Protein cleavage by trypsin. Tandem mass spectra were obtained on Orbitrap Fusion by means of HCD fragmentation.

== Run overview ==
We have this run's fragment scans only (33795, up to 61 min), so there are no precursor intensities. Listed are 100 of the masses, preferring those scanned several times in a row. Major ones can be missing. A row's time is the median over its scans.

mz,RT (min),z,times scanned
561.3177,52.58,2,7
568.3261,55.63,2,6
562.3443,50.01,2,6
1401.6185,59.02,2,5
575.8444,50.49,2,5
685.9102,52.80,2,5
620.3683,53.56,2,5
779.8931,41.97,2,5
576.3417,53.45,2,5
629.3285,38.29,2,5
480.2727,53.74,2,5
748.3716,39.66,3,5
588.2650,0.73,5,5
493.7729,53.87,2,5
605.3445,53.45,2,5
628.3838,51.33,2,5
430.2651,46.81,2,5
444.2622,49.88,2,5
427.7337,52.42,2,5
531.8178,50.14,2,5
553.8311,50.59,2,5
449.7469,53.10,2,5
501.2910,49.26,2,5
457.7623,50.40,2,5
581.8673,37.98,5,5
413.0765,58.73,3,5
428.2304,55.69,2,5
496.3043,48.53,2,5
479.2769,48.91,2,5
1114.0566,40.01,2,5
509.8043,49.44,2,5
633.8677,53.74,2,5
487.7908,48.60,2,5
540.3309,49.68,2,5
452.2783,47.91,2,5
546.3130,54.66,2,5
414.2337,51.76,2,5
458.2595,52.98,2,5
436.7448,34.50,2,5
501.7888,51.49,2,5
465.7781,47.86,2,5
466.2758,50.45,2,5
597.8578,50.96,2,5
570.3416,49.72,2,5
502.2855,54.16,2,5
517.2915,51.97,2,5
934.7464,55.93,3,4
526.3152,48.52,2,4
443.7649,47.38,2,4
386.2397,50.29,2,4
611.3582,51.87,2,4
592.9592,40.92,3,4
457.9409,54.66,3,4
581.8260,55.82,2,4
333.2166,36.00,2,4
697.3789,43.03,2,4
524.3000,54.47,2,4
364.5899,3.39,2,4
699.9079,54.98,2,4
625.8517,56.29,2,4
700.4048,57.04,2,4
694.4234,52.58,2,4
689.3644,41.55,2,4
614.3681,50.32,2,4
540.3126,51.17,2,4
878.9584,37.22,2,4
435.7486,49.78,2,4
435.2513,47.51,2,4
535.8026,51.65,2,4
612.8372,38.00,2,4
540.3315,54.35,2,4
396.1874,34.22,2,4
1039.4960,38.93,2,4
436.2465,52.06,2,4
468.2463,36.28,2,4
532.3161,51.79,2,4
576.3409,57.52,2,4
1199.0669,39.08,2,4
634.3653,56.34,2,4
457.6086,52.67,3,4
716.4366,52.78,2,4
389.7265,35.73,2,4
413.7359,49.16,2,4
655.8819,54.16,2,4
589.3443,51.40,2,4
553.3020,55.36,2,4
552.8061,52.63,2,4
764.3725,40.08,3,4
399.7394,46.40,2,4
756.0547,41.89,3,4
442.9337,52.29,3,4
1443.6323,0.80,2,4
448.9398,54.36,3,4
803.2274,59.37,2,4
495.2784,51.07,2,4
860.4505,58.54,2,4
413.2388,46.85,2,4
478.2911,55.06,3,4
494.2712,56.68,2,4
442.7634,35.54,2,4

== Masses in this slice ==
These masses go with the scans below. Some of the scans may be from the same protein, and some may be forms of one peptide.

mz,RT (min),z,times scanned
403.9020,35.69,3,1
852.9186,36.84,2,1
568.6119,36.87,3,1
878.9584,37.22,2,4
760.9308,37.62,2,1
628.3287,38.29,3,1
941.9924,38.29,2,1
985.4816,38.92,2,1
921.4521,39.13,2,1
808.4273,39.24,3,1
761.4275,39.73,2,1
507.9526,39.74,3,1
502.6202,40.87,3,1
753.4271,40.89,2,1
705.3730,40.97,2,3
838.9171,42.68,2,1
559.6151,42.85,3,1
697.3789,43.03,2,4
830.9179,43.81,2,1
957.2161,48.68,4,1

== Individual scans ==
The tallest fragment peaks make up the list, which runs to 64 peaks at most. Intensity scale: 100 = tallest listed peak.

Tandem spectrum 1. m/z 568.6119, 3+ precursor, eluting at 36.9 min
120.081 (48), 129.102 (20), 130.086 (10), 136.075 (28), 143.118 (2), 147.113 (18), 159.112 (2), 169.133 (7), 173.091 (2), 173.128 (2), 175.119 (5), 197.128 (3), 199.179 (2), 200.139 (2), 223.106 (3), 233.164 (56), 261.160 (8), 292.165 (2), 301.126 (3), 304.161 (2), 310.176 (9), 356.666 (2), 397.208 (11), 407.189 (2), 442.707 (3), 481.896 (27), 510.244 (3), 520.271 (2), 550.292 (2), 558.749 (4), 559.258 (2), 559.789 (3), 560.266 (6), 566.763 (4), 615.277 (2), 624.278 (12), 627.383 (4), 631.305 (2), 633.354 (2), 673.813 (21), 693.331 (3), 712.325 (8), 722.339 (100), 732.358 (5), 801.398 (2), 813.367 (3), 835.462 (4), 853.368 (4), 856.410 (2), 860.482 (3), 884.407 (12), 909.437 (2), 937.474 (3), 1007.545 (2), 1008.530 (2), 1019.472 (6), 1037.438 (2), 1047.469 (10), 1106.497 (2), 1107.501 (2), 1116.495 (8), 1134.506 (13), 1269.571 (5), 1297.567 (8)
Peak annotations: 147.113 y1 | 310.176 y2 | 397.208 y3 | 560.266 y4 | 631.305 y5 | 732.358 y6 | 566.763 y9++ | 624.278 y10++ | 673.813 y11++ | 722.339 y12++ | 481.896 y12+++ | 261.160 b2 | 129.102 y1-H2O | 130.086 y1-NH3 | 292.165 y2-H2O | 615.277 y10-H2O++ | 233.164 a2 | 169.133 int PV-CO | 173.091 int TA | 197.128 int PV | 712.325 int PVDRED | 120.081 imm(F) | 136.075 imm(Y)
Proposed sequence: FIPVDREDTAYSYK - confident

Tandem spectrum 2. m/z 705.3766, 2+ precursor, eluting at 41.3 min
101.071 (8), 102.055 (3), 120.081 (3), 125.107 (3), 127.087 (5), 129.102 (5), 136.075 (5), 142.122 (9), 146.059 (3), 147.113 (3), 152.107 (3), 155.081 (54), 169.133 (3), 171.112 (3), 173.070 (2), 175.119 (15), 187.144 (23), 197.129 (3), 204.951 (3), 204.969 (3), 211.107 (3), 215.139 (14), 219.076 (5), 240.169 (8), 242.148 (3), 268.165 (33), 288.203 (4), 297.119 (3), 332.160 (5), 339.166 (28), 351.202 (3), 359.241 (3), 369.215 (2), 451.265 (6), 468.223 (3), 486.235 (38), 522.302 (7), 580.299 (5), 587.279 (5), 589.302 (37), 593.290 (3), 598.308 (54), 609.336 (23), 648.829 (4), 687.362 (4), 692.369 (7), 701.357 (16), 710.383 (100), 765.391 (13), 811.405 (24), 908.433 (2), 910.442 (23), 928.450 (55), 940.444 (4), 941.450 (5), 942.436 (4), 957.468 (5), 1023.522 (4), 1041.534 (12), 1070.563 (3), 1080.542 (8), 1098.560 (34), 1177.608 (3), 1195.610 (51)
Peak annotations: 175.119 y1 | 288.203 y2 | 451.265 y3 | 522.302 y4 | 609.336 y5 | 710.383 y6 | 928.450 y7 | 1041.534 y8 | 1098.560 y9 | 1195.610 y10 | 598.308 y10++ | 648.829 y11++ | 215.139 b2 | 369.215 b4 | 692.369 y6-H2O | 910.442 y7-H2O | 1023.522 y8-H2O | 1080.542 y9-H2O | 1177.608 y10-H2O | 589.302 y10-H2O++ | 197.129 b2-H2O | 351.202 b4-H2O | 187.144 a2 | 127.087 int PG-CO | 155.081 int PG | 171.112 int GL | 268.165 int PGL | 332.160 int LW[+31.9898] | 486.235 int PGLW[+31.9898] | 587.279 int PGLW[+31.9898]T | 136.075 imm(Y)
Proposed sequence: LTPGLW[+31.9898]TSAYLR - probable

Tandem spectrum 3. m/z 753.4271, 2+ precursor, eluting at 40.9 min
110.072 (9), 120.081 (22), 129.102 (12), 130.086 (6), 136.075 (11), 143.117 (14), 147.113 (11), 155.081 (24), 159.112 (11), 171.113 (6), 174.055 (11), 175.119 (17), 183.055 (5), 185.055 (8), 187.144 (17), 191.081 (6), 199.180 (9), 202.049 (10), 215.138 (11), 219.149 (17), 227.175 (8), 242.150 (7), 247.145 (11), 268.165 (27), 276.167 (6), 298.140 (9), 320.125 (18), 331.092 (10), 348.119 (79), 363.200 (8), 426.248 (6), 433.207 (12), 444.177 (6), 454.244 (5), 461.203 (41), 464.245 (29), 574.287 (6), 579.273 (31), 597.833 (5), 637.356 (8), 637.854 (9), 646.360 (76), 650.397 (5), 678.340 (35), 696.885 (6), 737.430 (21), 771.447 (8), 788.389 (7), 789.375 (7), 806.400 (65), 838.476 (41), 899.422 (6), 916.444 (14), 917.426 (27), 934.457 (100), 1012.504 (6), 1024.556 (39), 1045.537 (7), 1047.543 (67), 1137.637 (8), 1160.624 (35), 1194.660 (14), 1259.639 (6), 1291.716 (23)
Relative to scan 2, the neutral mass is about 96.10 Da heavier. Recurring here: scan 2's b2. Shifted by that mass, divided by the ion's charge: scan 2's y7 to 1024.556 (y8 here), y8 to 1137.637 (y9 here), y9 to 1194.660 (y10 here), y10 to 1291.716 (y11 here), y10++ to 646.360 (y11++ here).
Peak annotations: 147.113 y1 | 650.397 y5 | 737.430 y6 | 838.476 y7 | 1024.556 y8 | 1137.637 y9 | 1194.660 y10 | 597.833 y10++ | 1291.716 y11 | 646.360 y11++ | 696.885 y12++ | 215.138 b2 | 129.102 y1-H2O | 130.086 y1-NH3 | 637.356 y11-H2O++ | 187.144 a2 | 268.165 int PGL | 454.244 int PGLW | 136.075 imm(Y) | 637.854 y11-H2O++ iso1
Proposed sequence: LTPGLWTSAYLRK - confident

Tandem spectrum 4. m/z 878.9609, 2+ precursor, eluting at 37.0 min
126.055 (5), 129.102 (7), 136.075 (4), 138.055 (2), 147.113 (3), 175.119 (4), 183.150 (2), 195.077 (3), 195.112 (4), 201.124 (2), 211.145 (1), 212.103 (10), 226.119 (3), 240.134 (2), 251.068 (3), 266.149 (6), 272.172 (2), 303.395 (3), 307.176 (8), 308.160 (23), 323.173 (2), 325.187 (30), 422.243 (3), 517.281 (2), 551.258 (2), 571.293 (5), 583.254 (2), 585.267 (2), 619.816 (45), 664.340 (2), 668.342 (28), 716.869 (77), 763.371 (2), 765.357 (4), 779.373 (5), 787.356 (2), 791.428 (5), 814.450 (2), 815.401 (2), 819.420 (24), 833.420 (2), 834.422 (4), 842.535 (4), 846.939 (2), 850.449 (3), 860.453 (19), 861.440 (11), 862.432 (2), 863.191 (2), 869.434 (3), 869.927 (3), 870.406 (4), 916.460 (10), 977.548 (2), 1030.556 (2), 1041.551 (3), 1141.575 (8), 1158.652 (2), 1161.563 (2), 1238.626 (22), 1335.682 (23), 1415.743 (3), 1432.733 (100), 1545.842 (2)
Peak annotations: 175.119 y1 | 272.172 y2 | 916.460 y7 | 1141.575 y9 | 571.293 y9++ | 1238.626 y10 | 619.816 y10++ | 1335.682 y11 | 668.342 y11++ | 1432.733 y12 | 716.869 y12++ | 212.103 b2 | 325.187 b3 | 422.243 b4 | 195.077 b2-NH3 | 307.176 b3-H2O | 308.160 b3-NH3 | 183.150 int PI-CO | 195.112 int PP | 211.145 int PI | 226.119 int PQ | 323.173 int PPQ | 136.075 imm(Y)
Proposed sequence: NPIPPPPQPYQQQPR - confident

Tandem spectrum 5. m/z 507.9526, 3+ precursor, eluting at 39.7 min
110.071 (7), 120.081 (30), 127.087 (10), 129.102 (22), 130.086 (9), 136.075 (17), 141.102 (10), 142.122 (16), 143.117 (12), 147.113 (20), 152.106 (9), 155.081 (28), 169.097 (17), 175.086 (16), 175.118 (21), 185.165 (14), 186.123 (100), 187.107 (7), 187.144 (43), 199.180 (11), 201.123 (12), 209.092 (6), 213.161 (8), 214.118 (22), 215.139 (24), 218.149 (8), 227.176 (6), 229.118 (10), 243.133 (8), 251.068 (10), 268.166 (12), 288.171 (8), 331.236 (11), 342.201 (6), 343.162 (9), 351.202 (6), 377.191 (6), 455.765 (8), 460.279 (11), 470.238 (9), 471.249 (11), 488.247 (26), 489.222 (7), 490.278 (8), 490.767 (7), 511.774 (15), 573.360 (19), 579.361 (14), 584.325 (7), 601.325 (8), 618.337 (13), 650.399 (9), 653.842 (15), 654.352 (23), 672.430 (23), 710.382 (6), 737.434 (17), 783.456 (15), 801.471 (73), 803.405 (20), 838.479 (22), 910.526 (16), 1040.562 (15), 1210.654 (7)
Relative to scan 3, the neutral mass is about 16.00 Da heavier. The peaks in common include that scan's b2, y1, y5, y6 and y7. Moved by the same mass, divided by the ion's charge: that scan's y8 to 1040.562, y10 to 1210.654, y11++ to 654.352.
Peak annotations: 147.113 y1 | 579.361 y4 | 650.399 y5 | 737.434 y6 | 838.479 y7 | 1040.562 y8 | 1210.654 y10 | 654.352 y11++ | 215.139 b2 | 129.102 y1-H2O | 130.086 y1-NH3 | 511.774 y8-H2O++ | 351.202 b4-H2O | 187.144 a2 | 268.166 int PGL | 470.238 int PGLW[+15.9949] | 136.075 imm(Y)
Proposed sequence: LTPGLW[+15.9949]TSAYLRK - probable

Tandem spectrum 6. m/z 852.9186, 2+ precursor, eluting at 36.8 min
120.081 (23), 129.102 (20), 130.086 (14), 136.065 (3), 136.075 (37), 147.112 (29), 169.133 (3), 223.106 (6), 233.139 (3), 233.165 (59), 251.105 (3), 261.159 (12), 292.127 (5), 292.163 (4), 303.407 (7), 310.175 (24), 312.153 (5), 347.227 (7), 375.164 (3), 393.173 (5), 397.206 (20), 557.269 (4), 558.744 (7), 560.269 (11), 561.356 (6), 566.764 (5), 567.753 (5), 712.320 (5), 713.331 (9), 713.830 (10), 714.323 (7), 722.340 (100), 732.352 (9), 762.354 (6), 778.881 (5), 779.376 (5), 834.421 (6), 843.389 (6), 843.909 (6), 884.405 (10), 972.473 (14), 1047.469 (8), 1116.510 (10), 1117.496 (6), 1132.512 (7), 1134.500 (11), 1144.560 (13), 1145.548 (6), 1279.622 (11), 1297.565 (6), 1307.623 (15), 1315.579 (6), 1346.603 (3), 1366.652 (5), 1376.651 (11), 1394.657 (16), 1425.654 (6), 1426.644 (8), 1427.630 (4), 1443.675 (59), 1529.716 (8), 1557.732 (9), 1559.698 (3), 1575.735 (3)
Peak annotations: 147.112 y1 | 310.175 y2 | 397.206 y3 | 560.269 y4 | 732.352 y6 | 1132.512 y9 | 566.764 y9++ | 1346.603 y11 | 1443.675 y12 | 722.340 y12++ | 778.881 y13++ | 261.159 b2 | 972.473 b8 | 1144.560 b10 | 1307.623 b11 | 1394.657 b12 | 1557.732 b13 | 129.102 y1-H2O | 130.086 y1-NH3 | 292.163 y2-H2O | 1425.654 y12-H2O | 1426.644 y12-NH3 | 713.331 y12-H2O++ | 713.830 y12-NH3++ | 1376.651 b12-H2O | 233.165 a2 | 1279.622 a11 | 1366.652 a12 | 1529.716 a13 | 843.909 prec-NH3++ | 312.153 int PVD | 712.320 int PVDRED | 120.081 imm(F) | 136.075 imm(Y) | 779.376 y13++ iso1
Proposed sequence: FIPVDREDTAYSYK selected as M+1 - confident

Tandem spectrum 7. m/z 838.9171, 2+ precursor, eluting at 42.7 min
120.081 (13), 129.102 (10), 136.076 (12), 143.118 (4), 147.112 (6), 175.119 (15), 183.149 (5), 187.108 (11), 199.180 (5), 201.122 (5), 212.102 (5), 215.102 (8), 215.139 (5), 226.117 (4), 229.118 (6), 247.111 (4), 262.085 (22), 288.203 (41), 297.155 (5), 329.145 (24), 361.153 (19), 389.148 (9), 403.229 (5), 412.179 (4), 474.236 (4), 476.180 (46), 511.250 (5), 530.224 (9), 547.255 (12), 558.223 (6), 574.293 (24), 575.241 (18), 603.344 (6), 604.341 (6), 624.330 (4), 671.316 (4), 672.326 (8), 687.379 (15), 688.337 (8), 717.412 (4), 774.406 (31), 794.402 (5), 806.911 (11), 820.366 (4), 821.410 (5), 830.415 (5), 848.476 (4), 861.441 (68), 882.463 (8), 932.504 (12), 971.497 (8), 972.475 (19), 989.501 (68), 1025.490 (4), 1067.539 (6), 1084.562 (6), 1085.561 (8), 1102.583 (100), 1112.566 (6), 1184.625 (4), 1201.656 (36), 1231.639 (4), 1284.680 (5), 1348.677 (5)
Peak annotations: 175.119 y1 | 288.203 y2 | 403.229 y3 | 574.293 y5 | 687.379 y6 | 774.406 y7 | 861.441 y8 | 989.501 y9 | 1102.583 y10 | 1201.656 y11 | 1348.677 y12 | 215.102 b2 | 329.145 b3 | 476.180 b4 | 688.337 b6 | 971.497 y9-H2O | 972.475 y9-NH3 | 1085.561 y10-NH3 | 1184.625 y11-NH3 | 412.179 b4-CH4SO | 511.250 b5-CH4SO | 558.223 b5-NH3 | 624.330 b6-CH4SO | 187.108 a2 | 201.122 int SL | 229.118 int DL | 247.111 int M[+15.9949]V | 262.085 int NM[+15.9949] | 361.153 int VNM[+15.9949] | 474.236 int NM[+15.9949]VL
Proposed sequence: DVNM[+15.9949]VLQSSLGNDLR - confident

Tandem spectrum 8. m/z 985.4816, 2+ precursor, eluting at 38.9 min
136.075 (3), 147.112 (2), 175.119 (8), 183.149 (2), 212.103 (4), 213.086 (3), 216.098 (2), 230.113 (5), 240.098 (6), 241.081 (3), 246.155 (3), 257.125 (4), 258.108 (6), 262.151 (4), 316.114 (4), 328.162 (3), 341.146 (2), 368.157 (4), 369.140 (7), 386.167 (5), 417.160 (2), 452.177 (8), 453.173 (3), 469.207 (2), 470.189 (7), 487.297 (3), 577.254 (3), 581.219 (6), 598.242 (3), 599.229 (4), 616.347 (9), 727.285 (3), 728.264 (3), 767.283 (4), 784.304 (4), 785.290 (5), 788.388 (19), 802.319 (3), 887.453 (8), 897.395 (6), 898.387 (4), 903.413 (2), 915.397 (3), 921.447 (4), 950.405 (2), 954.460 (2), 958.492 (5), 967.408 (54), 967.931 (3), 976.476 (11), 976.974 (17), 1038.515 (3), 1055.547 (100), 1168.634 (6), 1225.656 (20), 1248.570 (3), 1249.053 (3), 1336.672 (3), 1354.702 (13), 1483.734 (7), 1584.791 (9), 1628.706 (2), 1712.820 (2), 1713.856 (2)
Peak annotations: 175.119 y1 | 246.155 y2 | 487.297 y4 | 616.347 y5 | 788.388 y7 | 887.453 y8 | 958.492 y9 | 1055.547 y10 | 1168.634 y11 | 1225.656 y12 | 1354.702 y13 | 1483.734 y14 | 1584.791 y15 | 921.447 y17++ | 258.108 b2 | 386.167 b3 | 802.319 b7 | 915.397 b8 | 1038.515 y10-NH3 | 1336.672 y13-H2O | 240.098 b2-H2O | 241.081 b2-NH3 | 368.157 b3-H2O | 369.140 b3-NH3 | 469.207 b4-H2O | 470.189 b4-NH3 | 598.242 b5-H2O | 599.229 b5-NH3 | 727.285 b6-H2O | 728.264 b6-NH3 | 784.304 b7-H2O | 785.290 b7-NH3 | 897.395 b8-H2O | 898.387 b8-NH3 | 230.113 a2 | 976.476 prec-H2O++ | 316.114 int EEG | 417.160 int TEEG | 976.974 prec-H2O++ iso1
Proposed sequence: QEQTEEGLPAVGDEQLAR - confident

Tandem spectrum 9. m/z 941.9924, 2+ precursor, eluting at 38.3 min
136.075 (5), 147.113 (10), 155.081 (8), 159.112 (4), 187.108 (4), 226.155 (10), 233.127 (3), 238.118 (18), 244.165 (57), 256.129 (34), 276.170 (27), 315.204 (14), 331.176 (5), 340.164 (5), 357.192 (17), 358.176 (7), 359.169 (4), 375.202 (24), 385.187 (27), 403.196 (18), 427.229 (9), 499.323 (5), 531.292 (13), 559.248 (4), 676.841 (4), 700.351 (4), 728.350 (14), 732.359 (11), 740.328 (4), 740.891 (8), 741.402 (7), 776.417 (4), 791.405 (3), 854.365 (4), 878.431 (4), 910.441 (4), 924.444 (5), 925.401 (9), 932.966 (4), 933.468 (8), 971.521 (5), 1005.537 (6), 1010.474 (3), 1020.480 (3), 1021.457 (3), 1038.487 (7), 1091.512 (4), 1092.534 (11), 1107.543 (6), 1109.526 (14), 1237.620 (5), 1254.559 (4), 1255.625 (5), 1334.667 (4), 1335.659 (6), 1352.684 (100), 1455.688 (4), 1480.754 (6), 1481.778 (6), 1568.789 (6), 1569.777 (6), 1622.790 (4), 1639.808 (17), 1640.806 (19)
Peak annotations: 147.113 y1 | 244.165 y2 | 315.204 y3 | 499.323 y5 | 1005.537 y10 | 1255.625 y12 | 1352.684 y13 | 676.841 y13++ | 740.891 y14++ | 155.081 b2 | 256.129 b3 | 403.196 b4 | 531.292 b5 | 791.405 b7 | 878.431 b8 | 1107.543 b11 | 1455.688 b14 | 728.350 b14++ | 1568.789 b15 | 1639.808 b16 | 226.155 y2-H2O | 1237.620 y12-H2O | 1334.667 y13-H2O | 1335.659 y13-NH3 | 238.118 b3-H2O | 385.187 b4-H2O | 1622.790 b16-NH3 | 375.202 a4 | 933.468 prec-NH3++ | 276.170 int FK | 136.075 imm(Y) | 1640.806 b16 iso1
Proposed sequence: GPTFKPYSGTAYNALAPK - confident

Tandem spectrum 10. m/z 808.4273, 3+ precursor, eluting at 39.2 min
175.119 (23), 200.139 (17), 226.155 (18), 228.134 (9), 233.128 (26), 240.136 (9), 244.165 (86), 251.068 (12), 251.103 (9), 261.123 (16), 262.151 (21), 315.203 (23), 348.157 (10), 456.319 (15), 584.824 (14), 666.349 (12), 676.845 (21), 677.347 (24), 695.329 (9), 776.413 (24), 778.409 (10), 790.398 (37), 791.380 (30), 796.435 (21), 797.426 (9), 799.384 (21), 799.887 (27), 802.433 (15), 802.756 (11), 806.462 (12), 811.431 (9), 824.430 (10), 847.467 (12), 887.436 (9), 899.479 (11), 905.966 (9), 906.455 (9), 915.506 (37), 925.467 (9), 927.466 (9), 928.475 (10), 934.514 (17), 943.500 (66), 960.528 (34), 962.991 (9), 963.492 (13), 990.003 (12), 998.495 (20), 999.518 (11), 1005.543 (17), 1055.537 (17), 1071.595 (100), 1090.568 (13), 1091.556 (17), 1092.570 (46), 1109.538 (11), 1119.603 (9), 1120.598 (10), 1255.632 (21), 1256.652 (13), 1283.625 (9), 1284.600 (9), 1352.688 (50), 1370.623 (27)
Against scan 9, the neutral mass is about 540.29 Da heavier. Recurring here: that scan's y2, y3, y10, y12, y13 and y13++. Moved by the same mass, divided by the ion's charge: that scan's b3 to 796.435 (b8 here), b4 to 943.500 (b9 here), b5 to 1071.595 (b10 here), b14++ to 998.495 (b19++ here).
Peak annotations: 244.165 y2 | 315.203 y3 | 847.467 y8 | 1005.543 y10 | 1092.570 y11 | 1255.632 y12 | 1352.688 y13 | 676.845 y13++ | 796.435 b8 | 943.500 b9 | 1071.595 b10 | 584.824 b11++ | 666.349 b12++ | 824.430 b16++ | 905.966 b17++ | 962.991 b18++ | 998.495 b19++ | 1090.568 b21++ | 226.155 y2-H2O | 262.151 b5-H2O++ | 778.409 b8-H2O | 990.003 b19-NH3++ | 915.506 a9 | 802.433 prec-H2O+++ | 802.756 prec-NH3+++ | 233.128 int PY-CO | 251.103 int YS | 261.123 int PY | 348.157 int PYS | 677.347 y13++ iso1 | 963.492 b18++ iso1
Proposed sequence: GVLDRGPTFKPYSGTAYNALAPK - confident

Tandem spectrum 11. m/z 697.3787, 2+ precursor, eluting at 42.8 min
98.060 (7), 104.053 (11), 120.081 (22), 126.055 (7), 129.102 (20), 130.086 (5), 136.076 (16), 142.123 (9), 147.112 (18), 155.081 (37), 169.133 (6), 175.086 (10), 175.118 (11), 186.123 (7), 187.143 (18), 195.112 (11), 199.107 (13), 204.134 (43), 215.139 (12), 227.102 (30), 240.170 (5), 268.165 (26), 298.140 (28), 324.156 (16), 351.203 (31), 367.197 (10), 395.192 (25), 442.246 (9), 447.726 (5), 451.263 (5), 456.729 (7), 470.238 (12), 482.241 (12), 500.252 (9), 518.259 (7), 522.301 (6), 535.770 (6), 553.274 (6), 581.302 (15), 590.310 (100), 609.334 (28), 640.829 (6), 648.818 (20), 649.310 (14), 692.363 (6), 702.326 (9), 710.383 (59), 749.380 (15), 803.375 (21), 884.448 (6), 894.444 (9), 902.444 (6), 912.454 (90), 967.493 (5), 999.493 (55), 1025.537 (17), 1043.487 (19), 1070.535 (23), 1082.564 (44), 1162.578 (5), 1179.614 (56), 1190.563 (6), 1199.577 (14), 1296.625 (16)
Relative to scan 5, the neutral mass is about 128.09 Da lighter. Recurring here: scan 5's b2. Moved by the same mass: that scan's y4 to 451.263 (y3 here), y5 to 522.301 (y4 here), y6 to 609.334 (y5 here), y7 to 710.383 (y6 here), y8 to 912.454 (y7 here).
Peak annotations: 175.118 y1 | 451.263 y3 | 522.301 y4 | 609.334 y5 | 710.383 y6 | 912.454 y7 | 456.729 y7++ | 1025.537 y8 | 1082.564 y9 | 1179.614 y10 | 590.310 y10++ | 640.829 y11++ | 215.139 b2 | 692.363 y6-H2O | 894.444 y7-H2O | 447.726 y7-H2O++ | 1162.578 y10-NH3 | 581.302 y10-H2O++ | 351.203 b4-H2O | 187.143 a2 | 155.081 int PG | 199.107 int TP | 268.165 int PGL | 470.238 int PGLW[+15.9949] | 136.076 imm(Y)
Proposed sequence: LTPGLW[+15.9949]TSAYLR - probable

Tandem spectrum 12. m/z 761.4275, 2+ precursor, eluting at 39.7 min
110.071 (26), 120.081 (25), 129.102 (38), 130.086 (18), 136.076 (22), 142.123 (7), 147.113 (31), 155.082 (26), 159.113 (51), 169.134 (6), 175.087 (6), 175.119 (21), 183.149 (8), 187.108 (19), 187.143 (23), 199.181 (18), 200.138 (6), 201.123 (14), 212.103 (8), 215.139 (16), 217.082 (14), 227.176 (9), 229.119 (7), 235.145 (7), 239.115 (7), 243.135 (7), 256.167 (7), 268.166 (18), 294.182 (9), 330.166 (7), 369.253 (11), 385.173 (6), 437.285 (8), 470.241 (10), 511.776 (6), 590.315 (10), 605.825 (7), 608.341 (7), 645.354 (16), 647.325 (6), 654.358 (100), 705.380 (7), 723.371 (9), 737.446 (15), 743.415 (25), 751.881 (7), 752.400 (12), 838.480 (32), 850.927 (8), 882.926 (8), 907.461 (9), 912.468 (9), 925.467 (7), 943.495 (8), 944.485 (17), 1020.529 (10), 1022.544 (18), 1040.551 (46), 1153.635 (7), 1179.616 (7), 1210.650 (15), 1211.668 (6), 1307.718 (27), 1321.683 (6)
Same neutral mass as scan 5, in a different charge state and at about the same time. Shared peaks include scan 5's b2, y1, y7, y8, y10 and y11++.
Peak annotations: 147.113 y1 | 838.480 y7 | 1040.551 y8 | 1153.635 y9 | 1210.650 y10 | 605.825 y10++ | 1307.718 y11 | 654.358 y11++ | 215.139 b2 | 943.495 b9 | 129.102 y1-H2O | 130.086 y1-NH3 | 1022.544 y8-H2O | 511.776 y8-H2O++ | 645.354 y11-H2O++ | 294.182 b3-H2O | 925.467 b9-H2O | 187.143 a2 | 155.082 int PG | 268.166 int PGL | 470.241 int PGLW[+15.9949] | 136.076 imm(Y)
Proposed sequence: LTPGLW[+15.9949]TSAYLRK - probable

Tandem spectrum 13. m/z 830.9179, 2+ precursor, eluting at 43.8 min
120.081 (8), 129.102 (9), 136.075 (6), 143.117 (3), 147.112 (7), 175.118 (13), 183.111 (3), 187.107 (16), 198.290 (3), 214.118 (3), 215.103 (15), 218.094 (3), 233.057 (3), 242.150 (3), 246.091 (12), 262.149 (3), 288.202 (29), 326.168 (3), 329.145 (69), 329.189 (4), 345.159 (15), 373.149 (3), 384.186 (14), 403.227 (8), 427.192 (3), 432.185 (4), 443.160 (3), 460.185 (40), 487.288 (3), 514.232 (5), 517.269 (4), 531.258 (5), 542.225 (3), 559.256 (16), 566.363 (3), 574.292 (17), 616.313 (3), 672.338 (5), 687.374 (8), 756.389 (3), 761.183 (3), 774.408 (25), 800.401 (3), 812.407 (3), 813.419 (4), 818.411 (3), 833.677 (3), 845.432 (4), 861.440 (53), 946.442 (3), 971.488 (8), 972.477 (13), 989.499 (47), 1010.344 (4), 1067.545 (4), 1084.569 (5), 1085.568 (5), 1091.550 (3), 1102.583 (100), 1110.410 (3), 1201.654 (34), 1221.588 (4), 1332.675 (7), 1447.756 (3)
Against scan 7, the neutral mass is about 16.00 Da lighter. The peaks in common include that scan's y3, y5, y6, y7, y8, y9, y10 and y11. Shifted by that mass: that scan's b4 to 460.185, b6 to 672.338, y12 to 1332.675.
Peak annotations: 175.118 y1 | 288.202 y2 | 403.227 y3 | 517.269 y4 | 574.292 y5 | 687.374 y6 | 774.408 y7 | 861.440 y8 | 989.499 y9 | 1102.583 y10 | 1201.654 y11 | 1332.675 y12 | 215.103 b2 | 329.145 b3 | 460.185 b4 | 559.256 b5 | 672.338 b6 | 800.401 b7 | 756.389 y7-H2O | 971.488 y9-H2O | 972.477 y9-NH3 | 1084.569 y10-H2O | 1085.568 y10-NH3 | 443.160 b4-NH3 | 542.225 b5-NH3 | 187.107 a2 | 531.258 a5 | 214.118 int VN | 218.094 int NM-CO | 242.150 int LQ | 246.091 int NM | 345.159 int VNM
Proposed sequence: DVNMVLQSSLGNDLR - confident

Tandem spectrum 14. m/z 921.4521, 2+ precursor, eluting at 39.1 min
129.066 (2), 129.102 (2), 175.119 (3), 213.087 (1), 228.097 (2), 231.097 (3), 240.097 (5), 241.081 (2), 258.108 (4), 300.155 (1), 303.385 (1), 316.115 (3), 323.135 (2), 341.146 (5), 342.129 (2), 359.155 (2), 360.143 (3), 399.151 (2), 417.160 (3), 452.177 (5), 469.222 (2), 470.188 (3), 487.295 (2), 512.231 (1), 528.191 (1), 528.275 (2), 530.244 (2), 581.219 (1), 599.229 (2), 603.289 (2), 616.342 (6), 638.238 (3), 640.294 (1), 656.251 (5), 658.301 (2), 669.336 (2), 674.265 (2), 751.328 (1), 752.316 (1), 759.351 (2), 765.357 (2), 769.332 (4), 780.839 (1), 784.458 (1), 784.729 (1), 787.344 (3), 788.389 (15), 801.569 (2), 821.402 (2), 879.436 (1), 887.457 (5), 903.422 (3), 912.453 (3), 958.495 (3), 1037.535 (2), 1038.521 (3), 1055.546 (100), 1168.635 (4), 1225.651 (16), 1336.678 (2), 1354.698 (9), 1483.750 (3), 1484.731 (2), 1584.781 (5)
Against scan 8, this peptide measures about 128.06 Da lighter. Shared peaks include scan 8's y8, y9, y10, y11, y12, y13, y14 and y15. Shifted by that mass: scan 8's b3 to 258.108 (b2 here), b7 to 674.265 (b6 here), b8 to 787.344 (b7 here).
Peak annotations: 175.119 y1 | 487.295 y4 | 616.342 y5 | 788.389 y7 | 887.457 y8 | 958.495 y9 | 1055.546 y10 | 528.275 y10++ | 1168.635 y11 | 1225.651 y12 | 1354.698 y13 | 1483.750 y14 | 1584.781 y15 | 258.108 b2 | 359.155 b3 | 674.265 b6 | 787.344 b7 | 1037.535 y10-H2O | 1038.521 y10-NH3 | 1336.678 y13-H2O | 669.336 y13-NH3++ | 240.097 b2-H2O | 241.081 b2-NH3 | 341.146 b3-H2O | 342.129 b3-NH3 | 470.188 b4-H2O | 599.229 b5-H2O | 656.251 b6-H2O | 769.332 b7-H2O | 759.351 a7 | 213.087 int TE-H2O | 231.097 int TE | 300.155 int EGL | 316.115 int EEG | 417.160 int TEEG
Proposed sequence: EQTEEGLPAVGDEQLAR - confident

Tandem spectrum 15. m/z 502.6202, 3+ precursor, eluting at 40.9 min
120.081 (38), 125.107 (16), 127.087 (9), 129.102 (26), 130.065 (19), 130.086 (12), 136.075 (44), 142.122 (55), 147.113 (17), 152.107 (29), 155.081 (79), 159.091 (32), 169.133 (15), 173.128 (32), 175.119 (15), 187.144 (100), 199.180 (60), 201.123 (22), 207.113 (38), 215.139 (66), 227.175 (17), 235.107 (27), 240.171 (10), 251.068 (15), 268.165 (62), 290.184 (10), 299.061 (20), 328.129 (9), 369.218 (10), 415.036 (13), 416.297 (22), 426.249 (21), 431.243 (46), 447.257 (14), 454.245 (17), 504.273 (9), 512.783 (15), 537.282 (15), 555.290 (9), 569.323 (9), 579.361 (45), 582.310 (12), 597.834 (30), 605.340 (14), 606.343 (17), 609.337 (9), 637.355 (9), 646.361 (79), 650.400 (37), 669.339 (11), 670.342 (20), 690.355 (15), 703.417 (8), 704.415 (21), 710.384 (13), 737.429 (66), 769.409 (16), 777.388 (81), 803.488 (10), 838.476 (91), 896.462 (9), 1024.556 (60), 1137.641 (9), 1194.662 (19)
Same neutral mass as scan 3, in a different charge state and at about the same time. Shared peaks include that scan's y5, y6, y7, y8, y9, y10, y10++ and y11++.
Peak annotations: 147.113 y1 | 416.297 y3 | 579.361 y4 | 290.184 y4++ | 650.400 y5 | 737.429 y6 | 838.476 y7 | 1024.556 y8 | 512.783 y8++ | 1137.641 y9 | 569.323 y9++ | 1194.662 y10 | 597.834 y10++ | 646.361 y11++ | 431.243 y11+++ | 215.139 b2 | 129.102 y1-H2O | 130.086 y1-NH3 | 504.273 y8-NH3++ | 637.355 y11-H2O++ | 187.144 a2 | 127.087 int PG-CO | 155.081 int PG | 207.113 int AY-CO | 235.107 int AY | 268.165 int PGL | 454.245 int PGLW | 555.290 int PGLWT | 136.075 imm(Y) | 159.091 imm(W)
Proposed sequence: LTPGLWTSAYLRK - confident

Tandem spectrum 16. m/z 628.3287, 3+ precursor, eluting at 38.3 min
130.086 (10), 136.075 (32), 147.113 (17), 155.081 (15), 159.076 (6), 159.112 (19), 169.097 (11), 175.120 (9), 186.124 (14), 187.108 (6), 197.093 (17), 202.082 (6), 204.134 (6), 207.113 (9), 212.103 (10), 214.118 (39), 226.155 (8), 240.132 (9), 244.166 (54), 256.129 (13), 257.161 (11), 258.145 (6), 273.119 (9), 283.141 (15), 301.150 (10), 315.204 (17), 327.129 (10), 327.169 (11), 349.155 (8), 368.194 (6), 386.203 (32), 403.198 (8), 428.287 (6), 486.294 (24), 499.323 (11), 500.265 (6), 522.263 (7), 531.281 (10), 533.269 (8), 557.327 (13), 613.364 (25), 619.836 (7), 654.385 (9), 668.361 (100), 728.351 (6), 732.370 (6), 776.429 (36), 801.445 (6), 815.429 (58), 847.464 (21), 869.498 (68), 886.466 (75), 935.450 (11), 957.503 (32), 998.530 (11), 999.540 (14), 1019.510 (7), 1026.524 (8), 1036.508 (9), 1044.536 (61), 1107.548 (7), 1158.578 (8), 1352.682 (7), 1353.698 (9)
The same neutral mass as scan 9, in a different charge state and at about the same time. Shared peaks include that scan's b4, b11, b14++, y1, y2, y3, y5 and y13.
Peak annotations: 147.113 y1 | 244.166 y2 | 315.204 y3 | 428.287 y4 | 499.323 y5 | 613.364 y6 | 776.429 y7 | 847.464 y8 | 1352.682 y13 | 155.081 b2 | 256.129 b3 | 403.198 b4 | 1036.508 b10 | 1107.548 b11 | 728.351 b14++ | 130.086 y1-NH3 | 226.155 y2-H2O | 136.075 imm(Y)
Proposed sequence: GPTFKPYSGTAYNALAPK - confident

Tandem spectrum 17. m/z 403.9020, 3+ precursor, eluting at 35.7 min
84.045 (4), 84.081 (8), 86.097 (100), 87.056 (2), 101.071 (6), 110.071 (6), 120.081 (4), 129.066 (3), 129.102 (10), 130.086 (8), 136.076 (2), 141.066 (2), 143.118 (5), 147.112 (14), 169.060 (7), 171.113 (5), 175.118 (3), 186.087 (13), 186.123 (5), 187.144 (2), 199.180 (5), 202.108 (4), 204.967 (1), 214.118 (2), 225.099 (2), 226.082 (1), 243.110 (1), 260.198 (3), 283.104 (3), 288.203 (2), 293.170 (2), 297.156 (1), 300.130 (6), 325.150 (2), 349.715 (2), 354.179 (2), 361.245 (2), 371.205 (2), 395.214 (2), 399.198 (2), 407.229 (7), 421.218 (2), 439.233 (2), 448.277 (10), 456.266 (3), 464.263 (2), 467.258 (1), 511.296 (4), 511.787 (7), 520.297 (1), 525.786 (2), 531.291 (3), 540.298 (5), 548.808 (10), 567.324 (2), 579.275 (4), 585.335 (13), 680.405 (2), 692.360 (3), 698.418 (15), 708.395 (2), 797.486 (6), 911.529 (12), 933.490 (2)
Peak annotations: 147.112 y1 | 260.198 y2 | 361.245 y3 | 448.277 y4 | 585.335 y5 | 293.170 y5++ | 698.418 y6 | 349.715 y6++ | 797.486 y7 | 911.529 y8 | 456.266 y8++ | 520.297 y9++ | 548.808 y10++ | 171.113 b2 | 129.102 y1-H2O | 130.086 y1-NH3 | 567.324 y5-H2O | 680.405 y6-H2O | 511.296 y9-H2O++ | 511.787 y9-NH3++ | 540.298 y10-NH3++ | 143.118 a2 | 186.087 int GQ | 186.123 int NV-CO | 214.118 int NV | 225.099 int HS | 243.110 int QN | 300.130 int GQN | 399.198 int GQNV | 464.263 int NVLH | 84.045 imm(Q-NH3) | 84.081 imm(K-NH3) | 86.097 imm(L/I) | 87.056 imm(N) | 101.071 imm(Q) | 110.071 imm(H)
Proposed sequence: LGQNVLHSTLK - confident

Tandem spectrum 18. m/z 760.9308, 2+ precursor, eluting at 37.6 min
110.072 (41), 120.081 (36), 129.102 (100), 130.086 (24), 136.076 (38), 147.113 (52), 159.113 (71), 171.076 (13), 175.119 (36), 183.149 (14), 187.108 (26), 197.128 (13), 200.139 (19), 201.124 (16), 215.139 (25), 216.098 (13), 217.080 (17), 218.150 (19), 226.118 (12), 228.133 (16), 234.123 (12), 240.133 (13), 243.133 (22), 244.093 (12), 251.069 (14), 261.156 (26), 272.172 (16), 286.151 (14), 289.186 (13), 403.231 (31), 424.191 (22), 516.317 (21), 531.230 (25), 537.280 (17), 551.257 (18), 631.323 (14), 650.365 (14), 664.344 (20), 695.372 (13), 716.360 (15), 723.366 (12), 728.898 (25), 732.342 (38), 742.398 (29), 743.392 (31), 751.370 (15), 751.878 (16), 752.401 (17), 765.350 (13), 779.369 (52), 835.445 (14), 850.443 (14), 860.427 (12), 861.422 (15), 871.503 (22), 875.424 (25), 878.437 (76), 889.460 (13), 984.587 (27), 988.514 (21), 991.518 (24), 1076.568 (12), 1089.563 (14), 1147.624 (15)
Peak annotations: 147.113 y1 | 261.156 y2 | 871.503 y8 | 984.587 y9 | 424.191 b4 | 537.280 b5 | 650.365 b6 | 835.445 b8 | 1147.624 b11 | 129.102 y1-H2O | 130.086 y1-NH3 | 110.072 imm(H)
Proposed sequence: TQGHILGQLQAINK - confident

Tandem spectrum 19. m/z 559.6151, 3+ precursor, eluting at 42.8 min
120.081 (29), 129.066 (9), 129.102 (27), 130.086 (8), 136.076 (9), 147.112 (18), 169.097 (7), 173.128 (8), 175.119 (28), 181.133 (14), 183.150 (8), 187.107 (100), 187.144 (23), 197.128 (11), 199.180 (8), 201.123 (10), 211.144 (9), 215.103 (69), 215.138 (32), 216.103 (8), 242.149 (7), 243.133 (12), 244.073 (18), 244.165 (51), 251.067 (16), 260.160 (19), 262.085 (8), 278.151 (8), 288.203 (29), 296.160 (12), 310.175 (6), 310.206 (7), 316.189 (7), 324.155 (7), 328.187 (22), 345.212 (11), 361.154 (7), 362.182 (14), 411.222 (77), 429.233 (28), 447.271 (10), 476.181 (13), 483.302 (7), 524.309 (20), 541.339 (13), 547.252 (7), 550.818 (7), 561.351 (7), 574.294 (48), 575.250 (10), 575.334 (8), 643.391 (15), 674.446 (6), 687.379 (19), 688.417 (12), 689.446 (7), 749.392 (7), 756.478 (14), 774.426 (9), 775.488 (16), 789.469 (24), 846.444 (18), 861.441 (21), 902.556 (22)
Same neutral mass as scan 7, in a different charge state and at about the same time. Shared peaks include scan 7's b2, b4, y1, y2, y5, y6 and y8.
Peak annotations: 175.119 y1 | 288.203 y2 | 574.294 y5 | 687.379 y6 | 861.441 y8 | 215.103 b2 | 476.181 b4 | 575.250 b5 | 187.107 a2 | 547.252 a5 | 361.154 int VNM[+15.9949]
Proposed sequence: DVNM[+15.9949]VLQSSLGNDLR - confident

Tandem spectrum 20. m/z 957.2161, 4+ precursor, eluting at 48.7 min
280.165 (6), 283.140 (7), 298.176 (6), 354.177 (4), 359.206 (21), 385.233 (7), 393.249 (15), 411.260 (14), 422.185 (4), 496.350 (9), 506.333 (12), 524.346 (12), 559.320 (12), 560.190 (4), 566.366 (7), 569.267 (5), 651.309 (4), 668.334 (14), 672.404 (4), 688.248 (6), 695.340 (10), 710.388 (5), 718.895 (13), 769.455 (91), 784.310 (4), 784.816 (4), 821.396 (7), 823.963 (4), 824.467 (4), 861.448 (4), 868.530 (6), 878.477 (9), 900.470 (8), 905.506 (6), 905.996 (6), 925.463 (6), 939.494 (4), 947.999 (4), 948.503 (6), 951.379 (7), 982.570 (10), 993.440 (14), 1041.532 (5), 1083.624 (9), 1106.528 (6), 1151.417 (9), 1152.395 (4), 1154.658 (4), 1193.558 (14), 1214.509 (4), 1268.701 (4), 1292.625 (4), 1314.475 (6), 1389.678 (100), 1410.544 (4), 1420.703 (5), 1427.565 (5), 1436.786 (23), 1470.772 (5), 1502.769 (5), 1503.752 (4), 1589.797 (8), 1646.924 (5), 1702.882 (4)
Peak annotations: 359.206 y3 | 559.320 y5 | 280.165 y5++ | 672.404 y6 | 769.455 y7 | 385.233 y7++ | 868.530 y8 | 982.570 y9 | 1083.624 y10 | 1154.658 y11 | 1268.701 y12 | 1436.786 y14 | 718.895 y14++ | 1646.924 y16 | 823.963 y16++ | 905.506 y17++ | 710.388 y14-NH3++ | 283.140 int PAN | 298.176 int PIS | 354.177 int PANA | 411.260 int PISI | 569.267 int PANATN | 824.467 y16++ iso1
Proposed sequence: YDTTEQSLNDYLSGANMLYPIPANATNVPISIPSR - probable

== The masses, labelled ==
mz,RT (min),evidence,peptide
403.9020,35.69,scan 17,LGQNVLHSTLK
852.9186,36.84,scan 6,FIPVDREDTAYSYK selected as M+1
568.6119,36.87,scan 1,FIPVDREDTAYSYK
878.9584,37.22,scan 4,NPIPPPPQPYQQQPR
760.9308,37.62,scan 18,TQGHILGQLQAINK
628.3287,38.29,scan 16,GPTFKPYSGTAYNALAPK
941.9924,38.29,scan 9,GPTFKPYSGTAYNALAPK
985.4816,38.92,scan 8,QEQTEEGLPAVGDEQLAR
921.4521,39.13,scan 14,EQTEEGLPAVGDEQLAR
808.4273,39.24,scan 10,GVLDRGPTFKPYSGTAYNALAPK
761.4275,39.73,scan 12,LTPGLW[+15.9949]TSAYLRK
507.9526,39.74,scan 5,LTPGLW[+15.9949]TSAYLRK
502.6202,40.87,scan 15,LTPGLWTSAYLRK
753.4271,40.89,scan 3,LTPGLWTSAYLRK
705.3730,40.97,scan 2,LTPGLW[+31.9898]TSAYLR
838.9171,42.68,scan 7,DVNM[+15.9949]VLQSSLGNDLR
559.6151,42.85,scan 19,DVNM[+15.9949]VLQSSLGNDLR
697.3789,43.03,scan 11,LTPGLW[+15.9949]TSAYLR
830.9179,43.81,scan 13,DVNMVLQSSLGNDLR
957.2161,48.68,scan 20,YDTTEQSLNDYLSGANMLYPIPANATNVPISIPSR